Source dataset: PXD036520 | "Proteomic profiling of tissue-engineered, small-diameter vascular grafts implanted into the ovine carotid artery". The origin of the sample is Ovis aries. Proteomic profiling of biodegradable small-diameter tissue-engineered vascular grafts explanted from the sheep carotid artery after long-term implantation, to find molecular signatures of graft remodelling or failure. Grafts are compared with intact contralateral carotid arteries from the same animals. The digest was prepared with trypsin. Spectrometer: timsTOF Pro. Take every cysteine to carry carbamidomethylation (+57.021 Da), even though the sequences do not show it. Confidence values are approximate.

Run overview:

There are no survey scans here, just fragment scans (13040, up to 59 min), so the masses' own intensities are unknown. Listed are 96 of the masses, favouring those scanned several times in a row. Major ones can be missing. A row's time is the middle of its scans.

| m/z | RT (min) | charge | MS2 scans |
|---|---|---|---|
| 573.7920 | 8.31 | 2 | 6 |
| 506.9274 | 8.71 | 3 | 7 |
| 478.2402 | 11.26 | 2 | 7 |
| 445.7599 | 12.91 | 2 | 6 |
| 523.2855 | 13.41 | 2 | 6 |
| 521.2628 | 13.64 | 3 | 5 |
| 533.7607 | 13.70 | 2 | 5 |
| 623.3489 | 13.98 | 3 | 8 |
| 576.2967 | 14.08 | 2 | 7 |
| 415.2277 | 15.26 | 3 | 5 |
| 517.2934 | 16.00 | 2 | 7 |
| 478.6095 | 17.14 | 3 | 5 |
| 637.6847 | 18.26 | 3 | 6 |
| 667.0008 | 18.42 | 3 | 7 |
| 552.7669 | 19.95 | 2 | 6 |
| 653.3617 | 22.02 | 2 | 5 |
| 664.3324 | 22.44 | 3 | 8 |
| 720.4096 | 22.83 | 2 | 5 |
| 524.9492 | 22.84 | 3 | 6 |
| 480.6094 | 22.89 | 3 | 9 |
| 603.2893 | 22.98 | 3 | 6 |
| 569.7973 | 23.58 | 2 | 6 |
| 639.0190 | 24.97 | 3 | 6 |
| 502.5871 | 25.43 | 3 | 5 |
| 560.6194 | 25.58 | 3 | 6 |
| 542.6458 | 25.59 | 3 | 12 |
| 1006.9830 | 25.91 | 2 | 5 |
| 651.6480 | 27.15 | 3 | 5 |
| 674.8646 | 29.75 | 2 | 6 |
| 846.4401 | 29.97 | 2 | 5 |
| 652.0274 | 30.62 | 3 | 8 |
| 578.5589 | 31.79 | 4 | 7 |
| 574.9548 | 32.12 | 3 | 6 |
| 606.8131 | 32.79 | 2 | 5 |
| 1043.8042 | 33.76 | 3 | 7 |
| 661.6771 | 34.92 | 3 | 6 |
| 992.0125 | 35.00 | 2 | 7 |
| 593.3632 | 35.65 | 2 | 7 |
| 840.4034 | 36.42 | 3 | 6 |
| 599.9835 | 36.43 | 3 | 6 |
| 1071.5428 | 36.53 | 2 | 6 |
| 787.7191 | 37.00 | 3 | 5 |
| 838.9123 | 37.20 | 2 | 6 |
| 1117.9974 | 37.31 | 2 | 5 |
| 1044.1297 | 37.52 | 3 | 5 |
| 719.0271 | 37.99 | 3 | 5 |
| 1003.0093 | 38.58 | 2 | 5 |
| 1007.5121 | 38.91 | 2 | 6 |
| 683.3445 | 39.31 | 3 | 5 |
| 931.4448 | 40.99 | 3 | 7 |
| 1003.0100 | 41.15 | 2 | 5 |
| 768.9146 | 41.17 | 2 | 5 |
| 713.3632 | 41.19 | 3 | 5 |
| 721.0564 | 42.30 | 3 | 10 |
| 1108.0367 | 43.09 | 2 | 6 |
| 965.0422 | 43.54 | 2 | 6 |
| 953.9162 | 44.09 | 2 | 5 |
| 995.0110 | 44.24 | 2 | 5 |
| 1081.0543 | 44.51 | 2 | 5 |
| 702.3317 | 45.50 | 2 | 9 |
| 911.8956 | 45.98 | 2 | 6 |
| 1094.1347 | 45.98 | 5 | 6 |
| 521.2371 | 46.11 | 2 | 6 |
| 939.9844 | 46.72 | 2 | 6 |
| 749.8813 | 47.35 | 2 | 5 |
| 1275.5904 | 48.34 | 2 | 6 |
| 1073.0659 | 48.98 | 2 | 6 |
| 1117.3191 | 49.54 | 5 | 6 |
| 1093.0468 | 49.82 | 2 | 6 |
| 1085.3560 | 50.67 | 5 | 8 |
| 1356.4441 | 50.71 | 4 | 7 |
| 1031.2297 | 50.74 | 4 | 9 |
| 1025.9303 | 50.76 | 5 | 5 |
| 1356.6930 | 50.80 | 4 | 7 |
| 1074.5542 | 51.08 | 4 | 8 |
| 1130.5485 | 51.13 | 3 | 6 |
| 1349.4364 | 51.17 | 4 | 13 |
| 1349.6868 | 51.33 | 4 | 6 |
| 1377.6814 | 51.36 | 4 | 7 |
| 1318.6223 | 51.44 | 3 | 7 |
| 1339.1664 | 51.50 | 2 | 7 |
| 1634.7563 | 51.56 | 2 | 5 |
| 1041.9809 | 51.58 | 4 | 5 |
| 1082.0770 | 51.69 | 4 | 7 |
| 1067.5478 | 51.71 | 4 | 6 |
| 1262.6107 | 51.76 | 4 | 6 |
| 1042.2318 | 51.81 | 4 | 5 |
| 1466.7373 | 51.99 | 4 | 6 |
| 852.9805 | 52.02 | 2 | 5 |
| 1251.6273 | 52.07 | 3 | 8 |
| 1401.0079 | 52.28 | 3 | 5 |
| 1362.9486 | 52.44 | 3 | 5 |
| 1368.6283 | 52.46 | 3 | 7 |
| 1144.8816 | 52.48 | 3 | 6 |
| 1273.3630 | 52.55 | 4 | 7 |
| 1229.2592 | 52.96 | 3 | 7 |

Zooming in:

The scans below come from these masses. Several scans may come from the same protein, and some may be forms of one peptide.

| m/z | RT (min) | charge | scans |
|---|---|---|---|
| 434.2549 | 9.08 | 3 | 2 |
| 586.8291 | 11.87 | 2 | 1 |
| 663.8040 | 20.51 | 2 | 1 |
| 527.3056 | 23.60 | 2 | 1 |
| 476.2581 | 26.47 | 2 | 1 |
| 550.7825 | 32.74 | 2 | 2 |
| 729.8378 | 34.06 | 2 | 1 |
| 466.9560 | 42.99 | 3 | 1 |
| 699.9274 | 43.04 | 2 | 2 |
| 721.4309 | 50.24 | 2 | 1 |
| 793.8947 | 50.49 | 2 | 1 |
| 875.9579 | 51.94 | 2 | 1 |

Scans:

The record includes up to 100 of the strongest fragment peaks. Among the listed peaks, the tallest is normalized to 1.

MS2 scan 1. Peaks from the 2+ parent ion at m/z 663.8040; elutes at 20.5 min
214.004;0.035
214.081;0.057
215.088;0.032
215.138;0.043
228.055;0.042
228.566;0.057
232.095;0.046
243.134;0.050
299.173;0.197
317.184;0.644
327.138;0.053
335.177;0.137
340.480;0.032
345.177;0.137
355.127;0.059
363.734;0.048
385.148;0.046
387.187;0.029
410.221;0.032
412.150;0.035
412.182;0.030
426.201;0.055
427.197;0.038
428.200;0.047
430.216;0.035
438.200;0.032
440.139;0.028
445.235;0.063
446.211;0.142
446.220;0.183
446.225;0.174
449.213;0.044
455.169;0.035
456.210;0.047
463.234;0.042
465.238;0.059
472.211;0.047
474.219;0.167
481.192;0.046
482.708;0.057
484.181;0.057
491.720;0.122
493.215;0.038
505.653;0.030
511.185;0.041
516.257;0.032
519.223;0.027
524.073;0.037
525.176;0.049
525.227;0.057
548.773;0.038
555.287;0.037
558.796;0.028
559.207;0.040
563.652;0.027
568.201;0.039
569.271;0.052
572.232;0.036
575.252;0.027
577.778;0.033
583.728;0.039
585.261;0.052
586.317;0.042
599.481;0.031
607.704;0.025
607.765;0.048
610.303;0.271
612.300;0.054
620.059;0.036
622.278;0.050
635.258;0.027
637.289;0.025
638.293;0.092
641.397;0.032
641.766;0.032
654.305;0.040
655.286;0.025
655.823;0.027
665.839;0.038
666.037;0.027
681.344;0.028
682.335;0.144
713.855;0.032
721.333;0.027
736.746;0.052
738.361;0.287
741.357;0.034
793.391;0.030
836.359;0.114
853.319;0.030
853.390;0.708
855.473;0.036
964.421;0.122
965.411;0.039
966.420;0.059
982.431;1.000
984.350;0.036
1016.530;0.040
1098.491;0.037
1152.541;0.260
Matched peaks: {"y5+": 638.293, "y8+": 853.390, "y8++": 427.197, "y9+": 982.431, "y9++": 491.720, "b3+": 232.095, "b4+": 345.177, "b5+": 474.219, "y8-NH3+": 836.359, "y9-H2O+": 964.421, "y9-NH3+": 965.411, "y9-H2O++": 482.708, "b3-H2O+": 214.081, "b5-H2O+": 456.210, "a4+": 317.184, "a5+": 446.225, "precursor-NH3++": 655.286, "int(LESG)": 387.187}
Rank 1: GSSLESGAHPNDR (prob. 90%)
Source protein: AP2 associated kinase 1 (AAK1, A0AC11ERX1)

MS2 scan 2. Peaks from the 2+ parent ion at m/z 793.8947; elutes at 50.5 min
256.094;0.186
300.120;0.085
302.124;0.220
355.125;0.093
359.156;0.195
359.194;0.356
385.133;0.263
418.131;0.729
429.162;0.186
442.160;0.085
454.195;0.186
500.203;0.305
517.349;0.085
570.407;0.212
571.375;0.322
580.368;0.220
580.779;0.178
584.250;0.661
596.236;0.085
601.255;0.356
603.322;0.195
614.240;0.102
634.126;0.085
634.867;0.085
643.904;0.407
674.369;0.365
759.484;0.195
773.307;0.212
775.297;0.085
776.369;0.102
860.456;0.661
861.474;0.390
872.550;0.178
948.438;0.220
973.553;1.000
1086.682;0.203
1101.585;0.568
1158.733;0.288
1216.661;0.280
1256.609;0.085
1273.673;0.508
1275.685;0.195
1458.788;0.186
Matched peaks: {"y4+": 603.322, "y5+": 674.369, "y7+": 860.456, "y8+": 973.553, "y10+": 1101.585, "y12+": 1273.673, "b7+": 614.240, "y12-NH3+": 1256.609, "b7-H2O+": 596.236}
Rank 1: [Acetyl]-AEAGDGALSVAEWLR (prob. 90%)
Source protein: Arf-GAP with Rho-GAP domain, ANK repeat and PH domain-containing protein 1 (JEQ12_006340, A0A836A062)

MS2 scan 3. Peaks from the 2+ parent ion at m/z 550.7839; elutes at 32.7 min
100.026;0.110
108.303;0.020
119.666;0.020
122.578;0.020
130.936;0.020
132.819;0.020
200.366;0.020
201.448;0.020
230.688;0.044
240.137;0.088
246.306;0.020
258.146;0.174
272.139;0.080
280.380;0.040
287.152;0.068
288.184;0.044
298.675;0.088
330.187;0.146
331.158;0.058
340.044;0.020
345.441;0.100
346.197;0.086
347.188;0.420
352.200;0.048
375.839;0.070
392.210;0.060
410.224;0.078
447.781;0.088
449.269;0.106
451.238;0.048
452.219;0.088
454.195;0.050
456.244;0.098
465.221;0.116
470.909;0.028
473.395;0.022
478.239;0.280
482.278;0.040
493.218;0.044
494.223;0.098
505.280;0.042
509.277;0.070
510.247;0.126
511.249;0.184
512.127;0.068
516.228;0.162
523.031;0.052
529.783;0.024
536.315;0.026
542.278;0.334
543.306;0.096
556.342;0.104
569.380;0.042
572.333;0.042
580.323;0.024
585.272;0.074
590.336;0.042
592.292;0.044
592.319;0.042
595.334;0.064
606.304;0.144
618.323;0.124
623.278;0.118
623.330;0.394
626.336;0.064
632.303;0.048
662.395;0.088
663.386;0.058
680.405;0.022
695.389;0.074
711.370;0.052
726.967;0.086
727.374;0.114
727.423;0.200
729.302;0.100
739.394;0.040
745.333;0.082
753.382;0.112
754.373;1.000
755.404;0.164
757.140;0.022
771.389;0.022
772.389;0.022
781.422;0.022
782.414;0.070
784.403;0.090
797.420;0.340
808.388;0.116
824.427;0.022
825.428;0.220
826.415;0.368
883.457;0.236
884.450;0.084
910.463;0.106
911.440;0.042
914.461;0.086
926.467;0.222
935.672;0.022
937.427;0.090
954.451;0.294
Matched peaks: {"y4+": 478.239, "b2+": 347.188, "b3+": 510.247, "b4+": 623.330, "b5+": 754.373, "b7+": 954.451, "y2-H2O+": 258.146, "y5-H2O++": 287.152, "b3-NH3+": 493.218, "b4-NH3+": 606.304, "b6-NH3+": 808.388, "b7-NH3+": 937.427, "a4+": 595.334, "precursor-NH3++": 542.278}
Rank 1: [Carbamyl]-FRYLMAEK (prob. 60%)
Source protein: L-lactate dehydrogenase (JEQ12_014878, A0A6P7DY93), if the peptide is right

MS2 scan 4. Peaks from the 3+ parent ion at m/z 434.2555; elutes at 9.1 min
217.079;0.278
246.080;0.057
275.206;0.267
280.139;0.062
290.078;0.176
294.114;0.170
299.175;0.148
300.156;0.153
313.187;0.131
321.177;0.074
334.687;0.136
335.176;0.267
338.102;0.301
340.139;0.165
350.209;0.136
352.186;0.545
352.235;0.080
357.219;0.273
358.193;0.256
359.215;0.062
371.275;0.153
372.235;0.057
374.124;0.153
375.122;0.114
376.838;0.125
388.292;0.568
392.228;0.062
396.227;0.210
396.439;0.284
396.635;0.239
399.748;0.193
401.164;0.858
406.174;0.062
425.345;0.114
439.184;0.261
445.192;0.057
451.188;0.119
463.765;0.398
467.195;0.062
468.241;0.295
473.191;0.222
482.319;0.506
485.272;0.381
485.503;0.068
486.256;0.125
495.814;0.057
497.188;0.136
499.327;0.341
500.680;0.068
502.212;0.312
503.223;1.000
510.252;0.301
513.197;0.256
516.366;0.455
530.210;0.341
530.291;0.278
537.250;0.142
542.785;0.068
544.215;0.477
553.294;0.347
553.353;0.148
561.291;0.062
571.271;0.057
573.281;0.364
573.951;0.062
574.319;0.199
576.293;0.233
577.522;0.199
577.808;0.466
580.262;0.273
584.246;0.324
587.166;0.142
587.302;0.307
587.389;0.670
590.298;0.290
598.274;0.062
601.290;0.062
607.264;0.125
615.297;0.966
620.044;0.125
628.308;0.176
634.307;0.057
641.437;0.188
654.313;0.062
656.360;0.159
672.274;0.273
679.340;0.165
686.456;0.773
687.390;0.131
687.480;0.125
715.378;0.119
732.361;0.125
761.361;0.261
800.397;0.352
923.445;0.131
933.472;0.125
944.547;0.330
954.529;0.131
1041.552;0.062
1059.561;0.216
Matched peaks: {"y2+": 275.206, "y3+": 388.292, "y5+": 587.389, "y6+": 686.456, "y8+": 944.547, "y9+": 1059.561, "y9++": 530.291, "b3+": 357.219, "b4+": 486.256, "b5+": 615.297, "y4-NH3+": 499.327, "y8-H2O++": 463.765, "y9-H2O+": 1041.552, "b4-H2O+": 468.241, "b5-NH3+": 598.274, "a5+": 587.302, "int(EVA)": 300.156, "int(AQL)": 313.187, "int(DEEV)": 473.191, "int(KDEE)": 502.212}
Rank 1: LKDEEVAQLKK (prob. 99%)
Source protein: L-lactate dehydrogenase (JEQ12_014878, A0A6P7DY93)

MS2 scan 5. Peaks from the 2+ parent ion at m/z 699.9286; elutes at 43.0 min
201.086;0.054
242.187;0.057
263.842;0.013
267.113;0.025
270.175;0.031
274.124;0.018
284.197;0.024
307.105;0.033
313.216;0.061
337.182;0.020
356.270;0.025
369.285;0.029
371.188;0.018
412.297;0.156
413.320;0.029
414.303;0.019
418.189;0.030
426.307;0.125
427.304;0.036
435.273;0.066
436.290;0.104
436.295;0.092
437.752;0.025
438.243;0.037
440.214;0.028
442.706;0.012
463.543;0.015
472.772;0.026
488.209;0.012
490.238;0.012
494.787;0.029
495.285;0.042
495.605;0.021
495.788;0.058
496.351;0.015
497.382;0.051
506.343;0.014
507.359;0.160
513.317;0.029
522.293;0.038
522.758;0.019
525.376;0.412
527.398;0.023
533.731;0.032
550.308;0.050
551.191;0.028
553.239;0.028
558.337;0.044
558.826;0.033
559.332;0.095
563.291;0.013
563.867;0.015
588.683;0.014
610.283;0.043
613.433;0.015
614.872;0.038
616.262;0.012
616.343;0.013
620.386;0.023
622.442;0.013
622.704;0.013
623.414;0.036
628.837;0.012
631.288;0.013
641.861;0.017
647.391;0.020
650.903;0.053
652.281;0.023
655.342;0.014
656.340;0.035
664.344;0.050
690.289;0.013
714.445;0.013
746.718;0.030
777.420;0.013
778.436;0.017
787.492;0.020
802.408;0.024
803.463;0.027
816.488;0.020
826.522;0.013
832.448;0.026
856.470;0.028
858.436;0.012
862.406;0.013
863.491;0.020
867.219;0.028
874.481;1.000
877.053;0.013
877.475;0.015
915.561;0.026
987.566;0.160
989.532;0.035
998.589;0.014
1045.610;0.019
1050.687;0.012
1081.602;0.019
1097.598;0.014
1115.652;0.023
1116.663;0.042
Matched peaks: {"y3+": 435.273, "y4+": 550.308, "y5+": 664.344, "y6+": 777.420, "y7+": 874.481, "y8+": 987.566, "y9+": 1115.652, "y9++": 558.337, "y10++": 614.872, "b3+": 284.197, "b4+": 412.297, "b5+": 525.376, "y7-H2O+": 856.470, "b5-H2O+": 507.359, "a5+": 497.382, "int(LK)": 242.187, "int(ALKI)": 426.307, "int(PLND)": 440.214}
Rank 1: VALKIPLNDIFR (prob. 99%)
Source protein: Lysosomal associated membrane protein 2 (LAMP2, A0AC11CDY9)

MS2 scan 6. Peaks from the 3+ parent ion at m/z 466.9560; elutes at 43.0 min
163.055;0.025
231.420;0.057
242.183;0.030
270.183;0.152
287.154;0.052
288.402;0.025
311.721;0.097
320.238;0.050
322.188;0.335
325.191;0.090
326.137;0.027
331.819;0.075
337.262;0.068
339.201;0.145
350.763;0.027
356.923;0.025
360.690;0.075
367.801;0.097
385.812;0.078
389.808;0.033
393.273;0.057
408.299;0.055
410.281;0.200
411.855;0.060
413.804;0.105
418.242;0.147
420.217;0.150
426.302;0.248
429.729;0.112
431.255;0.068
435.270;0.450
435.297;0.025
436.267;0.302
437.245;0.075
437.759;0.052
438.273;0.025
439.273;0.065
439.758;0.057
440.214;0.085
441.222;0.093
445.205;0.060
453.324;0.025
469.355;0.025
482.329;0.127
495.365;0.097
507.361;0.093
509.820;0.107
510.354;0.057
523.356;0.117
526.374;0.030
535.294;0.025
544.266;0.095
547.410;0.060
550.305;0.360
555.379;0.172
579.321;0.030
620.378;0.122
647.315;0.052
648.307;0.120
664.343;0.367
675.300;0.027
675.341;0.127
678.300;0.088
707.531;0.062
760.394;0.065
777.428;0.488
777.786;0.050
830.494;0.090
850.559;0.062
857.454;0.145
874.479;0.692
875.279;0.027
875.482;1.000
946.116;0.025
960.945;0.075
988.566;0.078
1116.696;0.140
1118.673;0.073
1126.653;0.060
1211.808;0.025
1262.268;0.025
The same neutral mass as scan 5, in a different charge state and at about the same time. Shared peaks include scan 5's y3+, y4+, y5+, y6+ and y7+.
Matched peaks: {"y2+": 322.188, "y3+": 435.270, "y4+": 550.305, "y5+": 664.343, "y6+": 777.428, "y7+": 874.479, "b6++": 311.721, "y3-NH3+": 418.242, "y5-NH3+": 647.315, "y6-NH3+": 760.394, "y7-NH3+": 857.454, "b5-H2O+": 507.361, "int(PLN)": 325.191, "int(IPLN)": 438.273, "int(PLND)": 440.214}
Rank 1: VALKIPLNDIFR (prob. 99%)
Source protein: Lysosomal associated membrane protein 2 (LAMP2, A0AC11CDY9)

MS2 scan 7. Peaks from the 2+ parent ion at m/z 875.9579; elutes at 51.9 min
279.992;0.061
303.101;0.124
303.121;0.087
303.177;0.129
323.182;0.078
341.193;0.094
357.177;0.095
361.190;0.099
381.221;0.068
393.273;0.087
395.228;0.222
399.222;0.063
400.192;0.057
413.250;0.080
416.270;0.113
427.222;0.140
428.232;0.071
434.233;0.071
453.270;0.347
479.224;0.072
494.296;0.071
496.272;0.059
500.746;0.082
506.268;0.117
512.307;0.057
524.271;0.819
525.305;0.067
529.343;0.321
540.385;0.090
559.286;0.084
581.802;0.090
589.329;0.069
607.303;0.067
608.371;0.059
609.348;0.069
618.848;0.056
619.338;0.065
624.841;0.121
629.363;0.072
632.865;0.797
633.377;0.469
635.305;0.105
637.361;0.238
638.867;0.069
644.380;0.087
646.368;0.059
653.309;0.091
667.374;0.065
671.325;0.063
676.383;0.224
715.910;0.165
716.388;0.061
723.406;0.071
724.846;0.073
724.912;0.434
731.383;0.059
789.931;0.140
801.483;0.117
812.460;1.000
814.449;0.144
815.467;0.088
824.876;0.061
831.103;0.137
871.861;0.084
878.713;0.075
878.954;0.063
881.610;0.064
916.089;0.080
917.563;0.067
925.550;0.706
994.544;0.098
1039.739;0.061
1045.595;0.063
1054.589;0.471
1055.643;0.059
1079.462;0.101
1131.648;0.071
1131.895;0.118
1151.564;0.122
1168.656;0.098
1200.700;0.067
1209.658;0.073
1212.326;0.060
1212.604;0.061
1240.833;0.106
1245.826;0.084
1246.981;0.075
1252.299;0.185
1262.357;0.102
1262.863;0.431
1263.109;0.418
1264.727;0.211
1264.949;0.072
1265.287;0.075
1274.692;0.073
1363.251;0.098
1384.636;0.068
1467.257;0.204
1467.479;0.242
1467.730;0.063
Matched peaks: {"y2+": 303.177, "y4+": 529.343, "y5+": 644.380, "y7+": 812.460, "y8+": 925.550, "y9+": 1054.589, "y11+": 1264.727, "y11++": 632.865, "y12++": 676.383, "y13++": 724.912, "b2+": 303.101, "y12-H2O++": 667.374, "y13-H2O++": 715.910, "y13-NH3++": 716.388, "int(PSPL)": 395.228, "int(SPLE)": 427.222, "int(PLEL)": 453.270, "int(PSPLE)": 524.271}
Rank 1: [Acetyl]-MEPSPLELPADILQR (prob. 99%)
Source protein: Kynureninase (KYNU, A0A6P3E1G7)

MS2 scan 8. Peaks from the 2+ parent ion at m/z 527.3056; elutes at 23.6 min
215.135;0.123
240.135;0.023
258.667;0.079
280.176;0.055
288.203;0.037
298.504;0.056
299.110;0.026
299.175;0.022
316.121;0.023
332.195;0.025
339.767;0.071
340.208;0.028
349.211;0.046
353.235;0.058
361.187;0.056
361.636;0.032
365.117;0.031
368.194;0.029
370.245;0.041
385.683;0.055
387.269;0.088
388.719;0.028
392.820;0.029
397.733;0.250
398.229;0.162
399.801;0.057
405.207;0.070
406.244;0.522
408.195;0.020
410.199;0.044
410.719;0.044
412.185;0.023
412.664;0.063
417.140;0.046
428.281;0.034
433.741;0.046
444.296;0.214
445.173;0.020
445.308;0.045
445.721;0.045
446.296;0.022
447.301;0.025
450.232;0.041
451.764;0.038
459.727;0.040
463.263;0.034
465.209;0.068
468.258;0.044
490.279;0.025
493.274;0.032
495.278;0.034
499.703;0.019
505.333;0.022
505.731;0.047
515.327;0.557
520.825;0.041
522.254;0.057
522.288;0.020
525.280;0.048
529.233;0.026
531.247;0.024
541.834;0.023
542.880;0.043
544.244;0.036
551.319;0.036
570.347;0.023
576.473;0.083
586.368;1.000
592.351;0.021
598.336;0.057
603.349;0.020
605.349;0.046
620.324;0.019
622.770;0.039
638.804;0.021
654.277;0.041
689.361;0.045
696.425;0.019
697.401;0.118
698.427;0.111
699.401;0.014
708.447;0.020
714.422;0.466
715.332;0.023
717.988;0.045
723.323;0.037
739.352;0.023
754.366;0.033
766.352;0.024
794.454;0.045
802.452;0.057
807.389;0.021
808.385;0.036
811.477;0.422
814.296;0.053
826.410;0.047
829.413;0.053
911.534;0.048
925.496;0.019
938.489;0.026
Matched peaks: {"y2+": 288.203, "y3+": 387.269, "y4+": 444.296, "y5+": 515.327, "y6+": 586.368, "y7+": 714.422, "y8+": 811.477, "y8++": 406.244, "y3-NH3+": 370.245, "y7-NH3+": 697.401, "y8-NH3+": 794.454, "y8-NH3++": 397.733, "b4-H2O+": 450.232, "b5-NH3+": 522.254, "int(PQAA)": 368.194}
Rank 1: ELPQAAGVLR (prob. 99%)
Source protein: a variant or close relative of Amine oxidase (JEQ12_002717, A0A836A0U1)

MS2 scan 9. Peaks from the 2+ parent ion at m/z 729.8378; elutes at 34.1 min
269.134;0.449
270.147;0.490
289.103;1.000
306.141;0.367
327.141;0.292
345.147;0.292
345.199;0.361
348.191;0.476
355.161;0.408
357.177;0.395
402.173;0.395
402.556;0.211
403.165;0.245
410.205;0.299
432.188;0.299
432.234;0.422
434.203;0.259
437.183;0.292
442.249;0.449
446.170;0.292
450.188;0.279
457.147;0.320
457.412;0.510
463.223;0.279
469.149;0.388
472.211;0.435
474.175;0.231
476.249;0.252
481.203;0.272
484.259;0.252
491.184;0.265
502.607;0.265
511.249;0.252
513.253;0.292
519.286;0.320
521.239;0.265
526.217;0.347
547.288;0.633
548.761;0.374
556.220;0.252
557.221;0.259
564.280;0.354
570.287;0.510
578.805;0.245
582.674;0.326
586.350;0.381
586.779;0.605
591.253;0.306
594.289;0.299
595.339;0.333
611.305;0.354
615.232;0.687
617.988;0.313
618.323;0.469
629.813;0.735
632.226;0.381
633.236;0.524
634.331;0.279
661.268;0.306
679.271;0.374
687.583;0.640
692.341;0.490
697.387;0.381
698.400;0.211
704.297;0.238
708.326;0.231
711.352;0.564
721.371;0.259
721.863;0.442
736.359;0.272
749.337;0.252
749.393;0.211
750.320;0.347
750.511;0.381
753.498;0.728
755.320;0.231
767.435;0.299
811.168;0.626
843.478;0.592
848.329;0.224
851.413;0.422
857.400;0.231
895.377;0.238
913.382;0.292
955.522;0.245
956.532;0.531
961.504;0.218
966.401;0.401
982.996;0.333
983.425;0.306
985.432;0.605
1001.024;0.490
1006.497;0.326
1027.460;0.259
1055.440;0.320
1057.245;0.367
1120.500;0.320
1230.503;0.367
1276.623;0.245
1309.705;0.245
Matched peaks: {"y5+": 591.253, "y9+": 983.425, "b3+": 348.191, "b4+": 476.249, "b5+": 547.288, "y4-NH3+": 446.170, "y9-NH3+": 966.401, "b6-H2O+": 692.341}
Rank 1: SFLQAYGTQGCQV (prob. 90%)
Source protein: C4a anaphylatoxin (JEQ12_010475, A0A836CVH6)

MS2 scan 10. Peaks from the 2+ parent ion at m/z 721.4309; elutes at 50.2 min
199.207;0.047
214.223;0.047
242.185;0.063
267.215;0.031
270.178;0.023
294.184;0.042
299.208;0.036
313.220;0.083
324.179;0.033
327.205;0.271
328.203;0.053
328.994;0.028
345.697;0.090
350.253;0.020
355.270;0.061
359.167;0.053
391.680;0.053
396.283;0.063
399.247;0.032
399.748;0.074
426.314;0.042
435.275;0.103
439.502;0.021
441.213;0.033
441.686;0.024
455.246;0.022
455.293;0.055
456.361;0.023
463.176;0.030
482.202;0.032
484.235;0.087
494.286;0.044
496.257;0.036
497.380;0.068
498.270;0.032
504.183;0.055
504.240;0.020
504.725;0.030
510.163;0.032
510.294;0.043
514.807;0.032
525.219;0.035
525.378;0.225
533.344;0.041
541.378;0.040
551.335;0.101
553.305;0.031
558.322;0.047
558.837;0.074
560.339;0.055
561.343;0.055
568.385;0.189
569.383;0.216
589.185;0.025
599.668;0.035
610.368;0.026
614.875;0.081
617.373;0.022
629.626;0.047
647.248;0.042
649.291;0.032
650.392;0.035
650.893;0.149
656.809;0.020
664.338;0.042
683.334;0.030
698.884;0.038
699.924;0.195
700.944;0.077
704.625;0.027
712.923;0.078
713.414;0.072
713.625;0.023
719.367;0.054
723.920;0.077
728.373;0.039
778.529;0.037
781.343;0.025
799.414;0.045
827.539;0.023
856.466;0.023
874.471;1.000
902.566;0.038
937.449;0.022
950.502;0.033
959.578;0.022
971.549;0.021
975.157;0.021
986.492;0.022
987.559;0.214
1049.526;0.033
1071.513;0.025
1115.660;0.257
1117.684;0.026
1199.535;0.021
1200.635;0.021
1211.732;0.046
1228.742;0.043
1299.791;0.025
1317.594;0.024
Relative to scan 6, the neutral mass is about 43.00 Da heavier. Shared peaks include that scan's y3+, y5+ and y7+.
Matched peaks: {"y3+": 435.275, "y5+": 664.338, "y7+": 874.471, "y8+": 987.559, "y8++": 494.286, "y9+": 1115.660, "y9++": 558.322, "y10+": 1228.742, "y10++": 614.875, "y11+": 1299.791, "y11++": 650.392, "b3+": 327.205, "b4+": 455.293, "b5+": 568.385, "b7+": 778.529, "y7-H2O+": 856.466, "y10-NH3+": 1211.732, "a3+": 299.208, "precursor-NH3++": 712.923, "int(LK)": 242.185, "int(LKI)": 355.270}
Rank 1: [Carbamyl]-VALKIPLNDIFR (prob. 85%)
Source protein: Lysosomal associated membrane protein 2 (LAMP2, A0AC11CDY9)

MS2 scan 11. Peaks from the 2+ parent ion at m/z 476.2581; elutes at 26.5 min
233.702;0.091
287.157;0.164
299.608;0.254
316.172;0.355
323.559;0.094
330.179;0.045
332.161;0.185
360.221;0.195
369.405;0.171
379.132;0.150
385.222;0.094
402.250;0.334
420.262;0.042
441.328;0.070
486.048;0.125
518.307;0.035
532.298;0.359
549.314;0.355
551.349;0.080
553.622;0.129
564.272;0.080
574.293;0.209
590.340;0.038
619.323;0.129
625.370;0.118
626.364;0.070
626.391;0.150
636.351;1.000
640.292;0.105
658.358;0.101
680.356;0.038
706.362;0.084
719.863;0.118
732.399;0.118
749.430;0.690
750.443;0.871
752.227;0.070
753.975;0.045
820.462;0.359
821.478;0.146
Matched peaks: {"y3+": 402.250, "y4+": 549.314, "y5+": 636.351, "y6+": 749.430, "y7+": 820.462, "b3+": 316.172, "y3-NH3+": 385.222, "y4-NH3+": 532.298, "y5-NH3+": 619.323, "y6-NH3+": 732.399}
Rank 1: MALSFVQR (prob. 99%)
Source protein: G protein pathway suppressor 1 (GPS1, A0AC11CQR7)

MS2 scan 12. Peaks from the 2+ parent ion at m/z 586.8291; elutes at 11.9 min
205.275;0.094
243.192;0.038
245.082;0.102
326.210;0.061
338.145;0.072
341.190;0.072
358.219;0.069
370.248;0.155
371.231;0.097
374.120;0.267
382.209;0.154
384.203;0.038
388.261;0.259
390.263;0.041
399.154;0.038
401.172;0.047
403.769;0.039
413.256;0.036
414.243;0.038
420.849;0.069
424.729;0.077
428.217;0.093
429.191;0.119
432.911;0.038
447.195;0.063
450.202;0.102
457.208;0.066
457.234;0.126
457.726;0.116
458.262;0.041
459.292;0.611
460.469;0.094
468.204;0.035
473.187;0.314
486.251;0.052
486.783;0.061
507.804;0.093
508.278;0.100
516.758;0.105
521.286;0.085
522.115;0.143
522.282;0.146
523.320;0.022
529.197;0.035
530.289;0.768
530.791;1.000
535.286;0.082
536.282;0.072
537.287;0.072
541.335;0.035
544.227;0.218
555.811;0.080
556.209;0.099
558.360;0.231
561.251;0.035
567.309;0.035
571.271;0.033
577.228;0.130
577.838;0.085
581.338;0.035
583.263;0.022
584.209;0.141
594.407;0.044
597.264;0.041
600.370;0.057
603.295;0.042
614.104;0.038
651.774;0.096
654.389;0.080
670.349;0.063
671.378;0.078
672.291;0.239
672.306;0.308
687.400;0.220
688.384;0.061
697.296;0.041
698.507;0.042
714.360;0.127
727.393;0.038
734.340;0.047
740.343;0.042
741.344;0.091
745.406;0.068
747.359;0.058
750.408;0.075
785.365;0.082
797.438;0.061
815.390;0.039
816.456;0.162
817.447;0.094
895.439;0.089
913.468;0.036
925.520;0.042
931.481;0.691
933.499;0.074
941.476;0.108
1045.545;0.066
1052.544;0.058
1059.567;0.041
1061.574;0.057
Compared with scan 4, this peptide measures about 128.10 Da lighter. Recurring here: that scan's b4+. Moved by the same mass: that scan's y5+ to 459.292 (y4+ here), y6+ to 558.360 (y5+ here), y8+ to 816.456 (y7+ here), y9+ to 931.481 (y8+ here).
Matched peaks: {"y3+": 388.261, "y4+": 459.292, "y5+": 558.360, "y6+": 687.400, "y7+": 816.456, "y8+": 931.481, "y9+": 1059.567, "y9++": 530.289, "b4+": 486.251, "b6+": 714.360, "b8+": 913.468, "b8++": 457.234, "y3-NH3+": 371.231, "y5-NH3+": 541.335, "y8-NH3++": 457.726, "y9-H2O++": 521.286, "b7-H2O++": 384.203, "b8-H2O+": 895.439, "a4+": 458.262, "int(DEE)": 374.120, "int(EVAQ)": 428.217, "int(DEEV)": 473.187, "y9++ M+1": 530.791}
Rank 1: LKDEEVAQLK (prob. 99%)
Source protein: L-lactate dehydrogenase (JEQ12_014878, A0A6P7DY93)

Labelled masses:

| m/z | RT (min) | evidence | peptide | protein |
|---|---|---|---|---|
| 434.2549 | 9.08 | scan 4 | LKDEEVAQLKK | L-lactate dehydrogenase (A0A6P7DY93) |
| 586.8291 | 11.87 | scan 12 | LKDEEVAQLK | L-lactate dehydrogenase (A0A6P7DY93) |
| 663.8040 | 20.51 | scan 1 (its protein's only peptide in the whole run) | GSSLESGAHPNDR | AAK1 (rests on one peptide) |
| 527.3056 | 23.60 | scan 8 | ELPQAAGVLR | a variant or close relative of Amine oxidase (A0A836A0U1) |
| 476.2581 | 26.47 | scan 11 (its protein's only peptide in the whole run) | MALSFVQR | GPS1 (rests on one peptide) |
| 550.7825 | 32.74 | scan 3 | [Carbamyl]-FRYLMAEK (uncertain) | L-lactate dehydrogenase (A0A6P7DY93), if the peptide is right |
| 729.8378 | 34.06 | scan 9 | SFLQAYGTQGCQV | C4a anaphylatoxin (A0A836CVH6) |
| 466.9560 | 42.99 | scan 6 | VALKIPLNDIFR | LAMP2 |
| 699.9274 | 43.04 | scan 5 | VALKIPLNDIFR | LAMP2 |
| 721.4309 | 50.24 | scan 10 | [Carbamyl]-VALKIPLNDIFR | LAMP2 |
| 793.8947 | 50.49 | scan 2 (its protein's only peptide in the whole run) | [Acetyl]-AEAGDGALSVAEWLR | Arf-GAP with Rho-GAP domain, ANK repeat and PH domain-containing protein 1 (A0A836A062) (rests on one peptide) |
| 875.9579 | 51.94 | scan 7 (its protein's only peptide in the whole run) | [Acetyl]-MEPSPLELPADILQR | KYNU (rests on one peptide) |

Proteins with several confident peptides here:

- Scans 4 and 12: 2 peptides of L-lactate dehydrogenase (JEQ12_014878, A0A6P7DY93). These scans cover residues 309-319 of its 334 residues. Scan 3 may belong here too.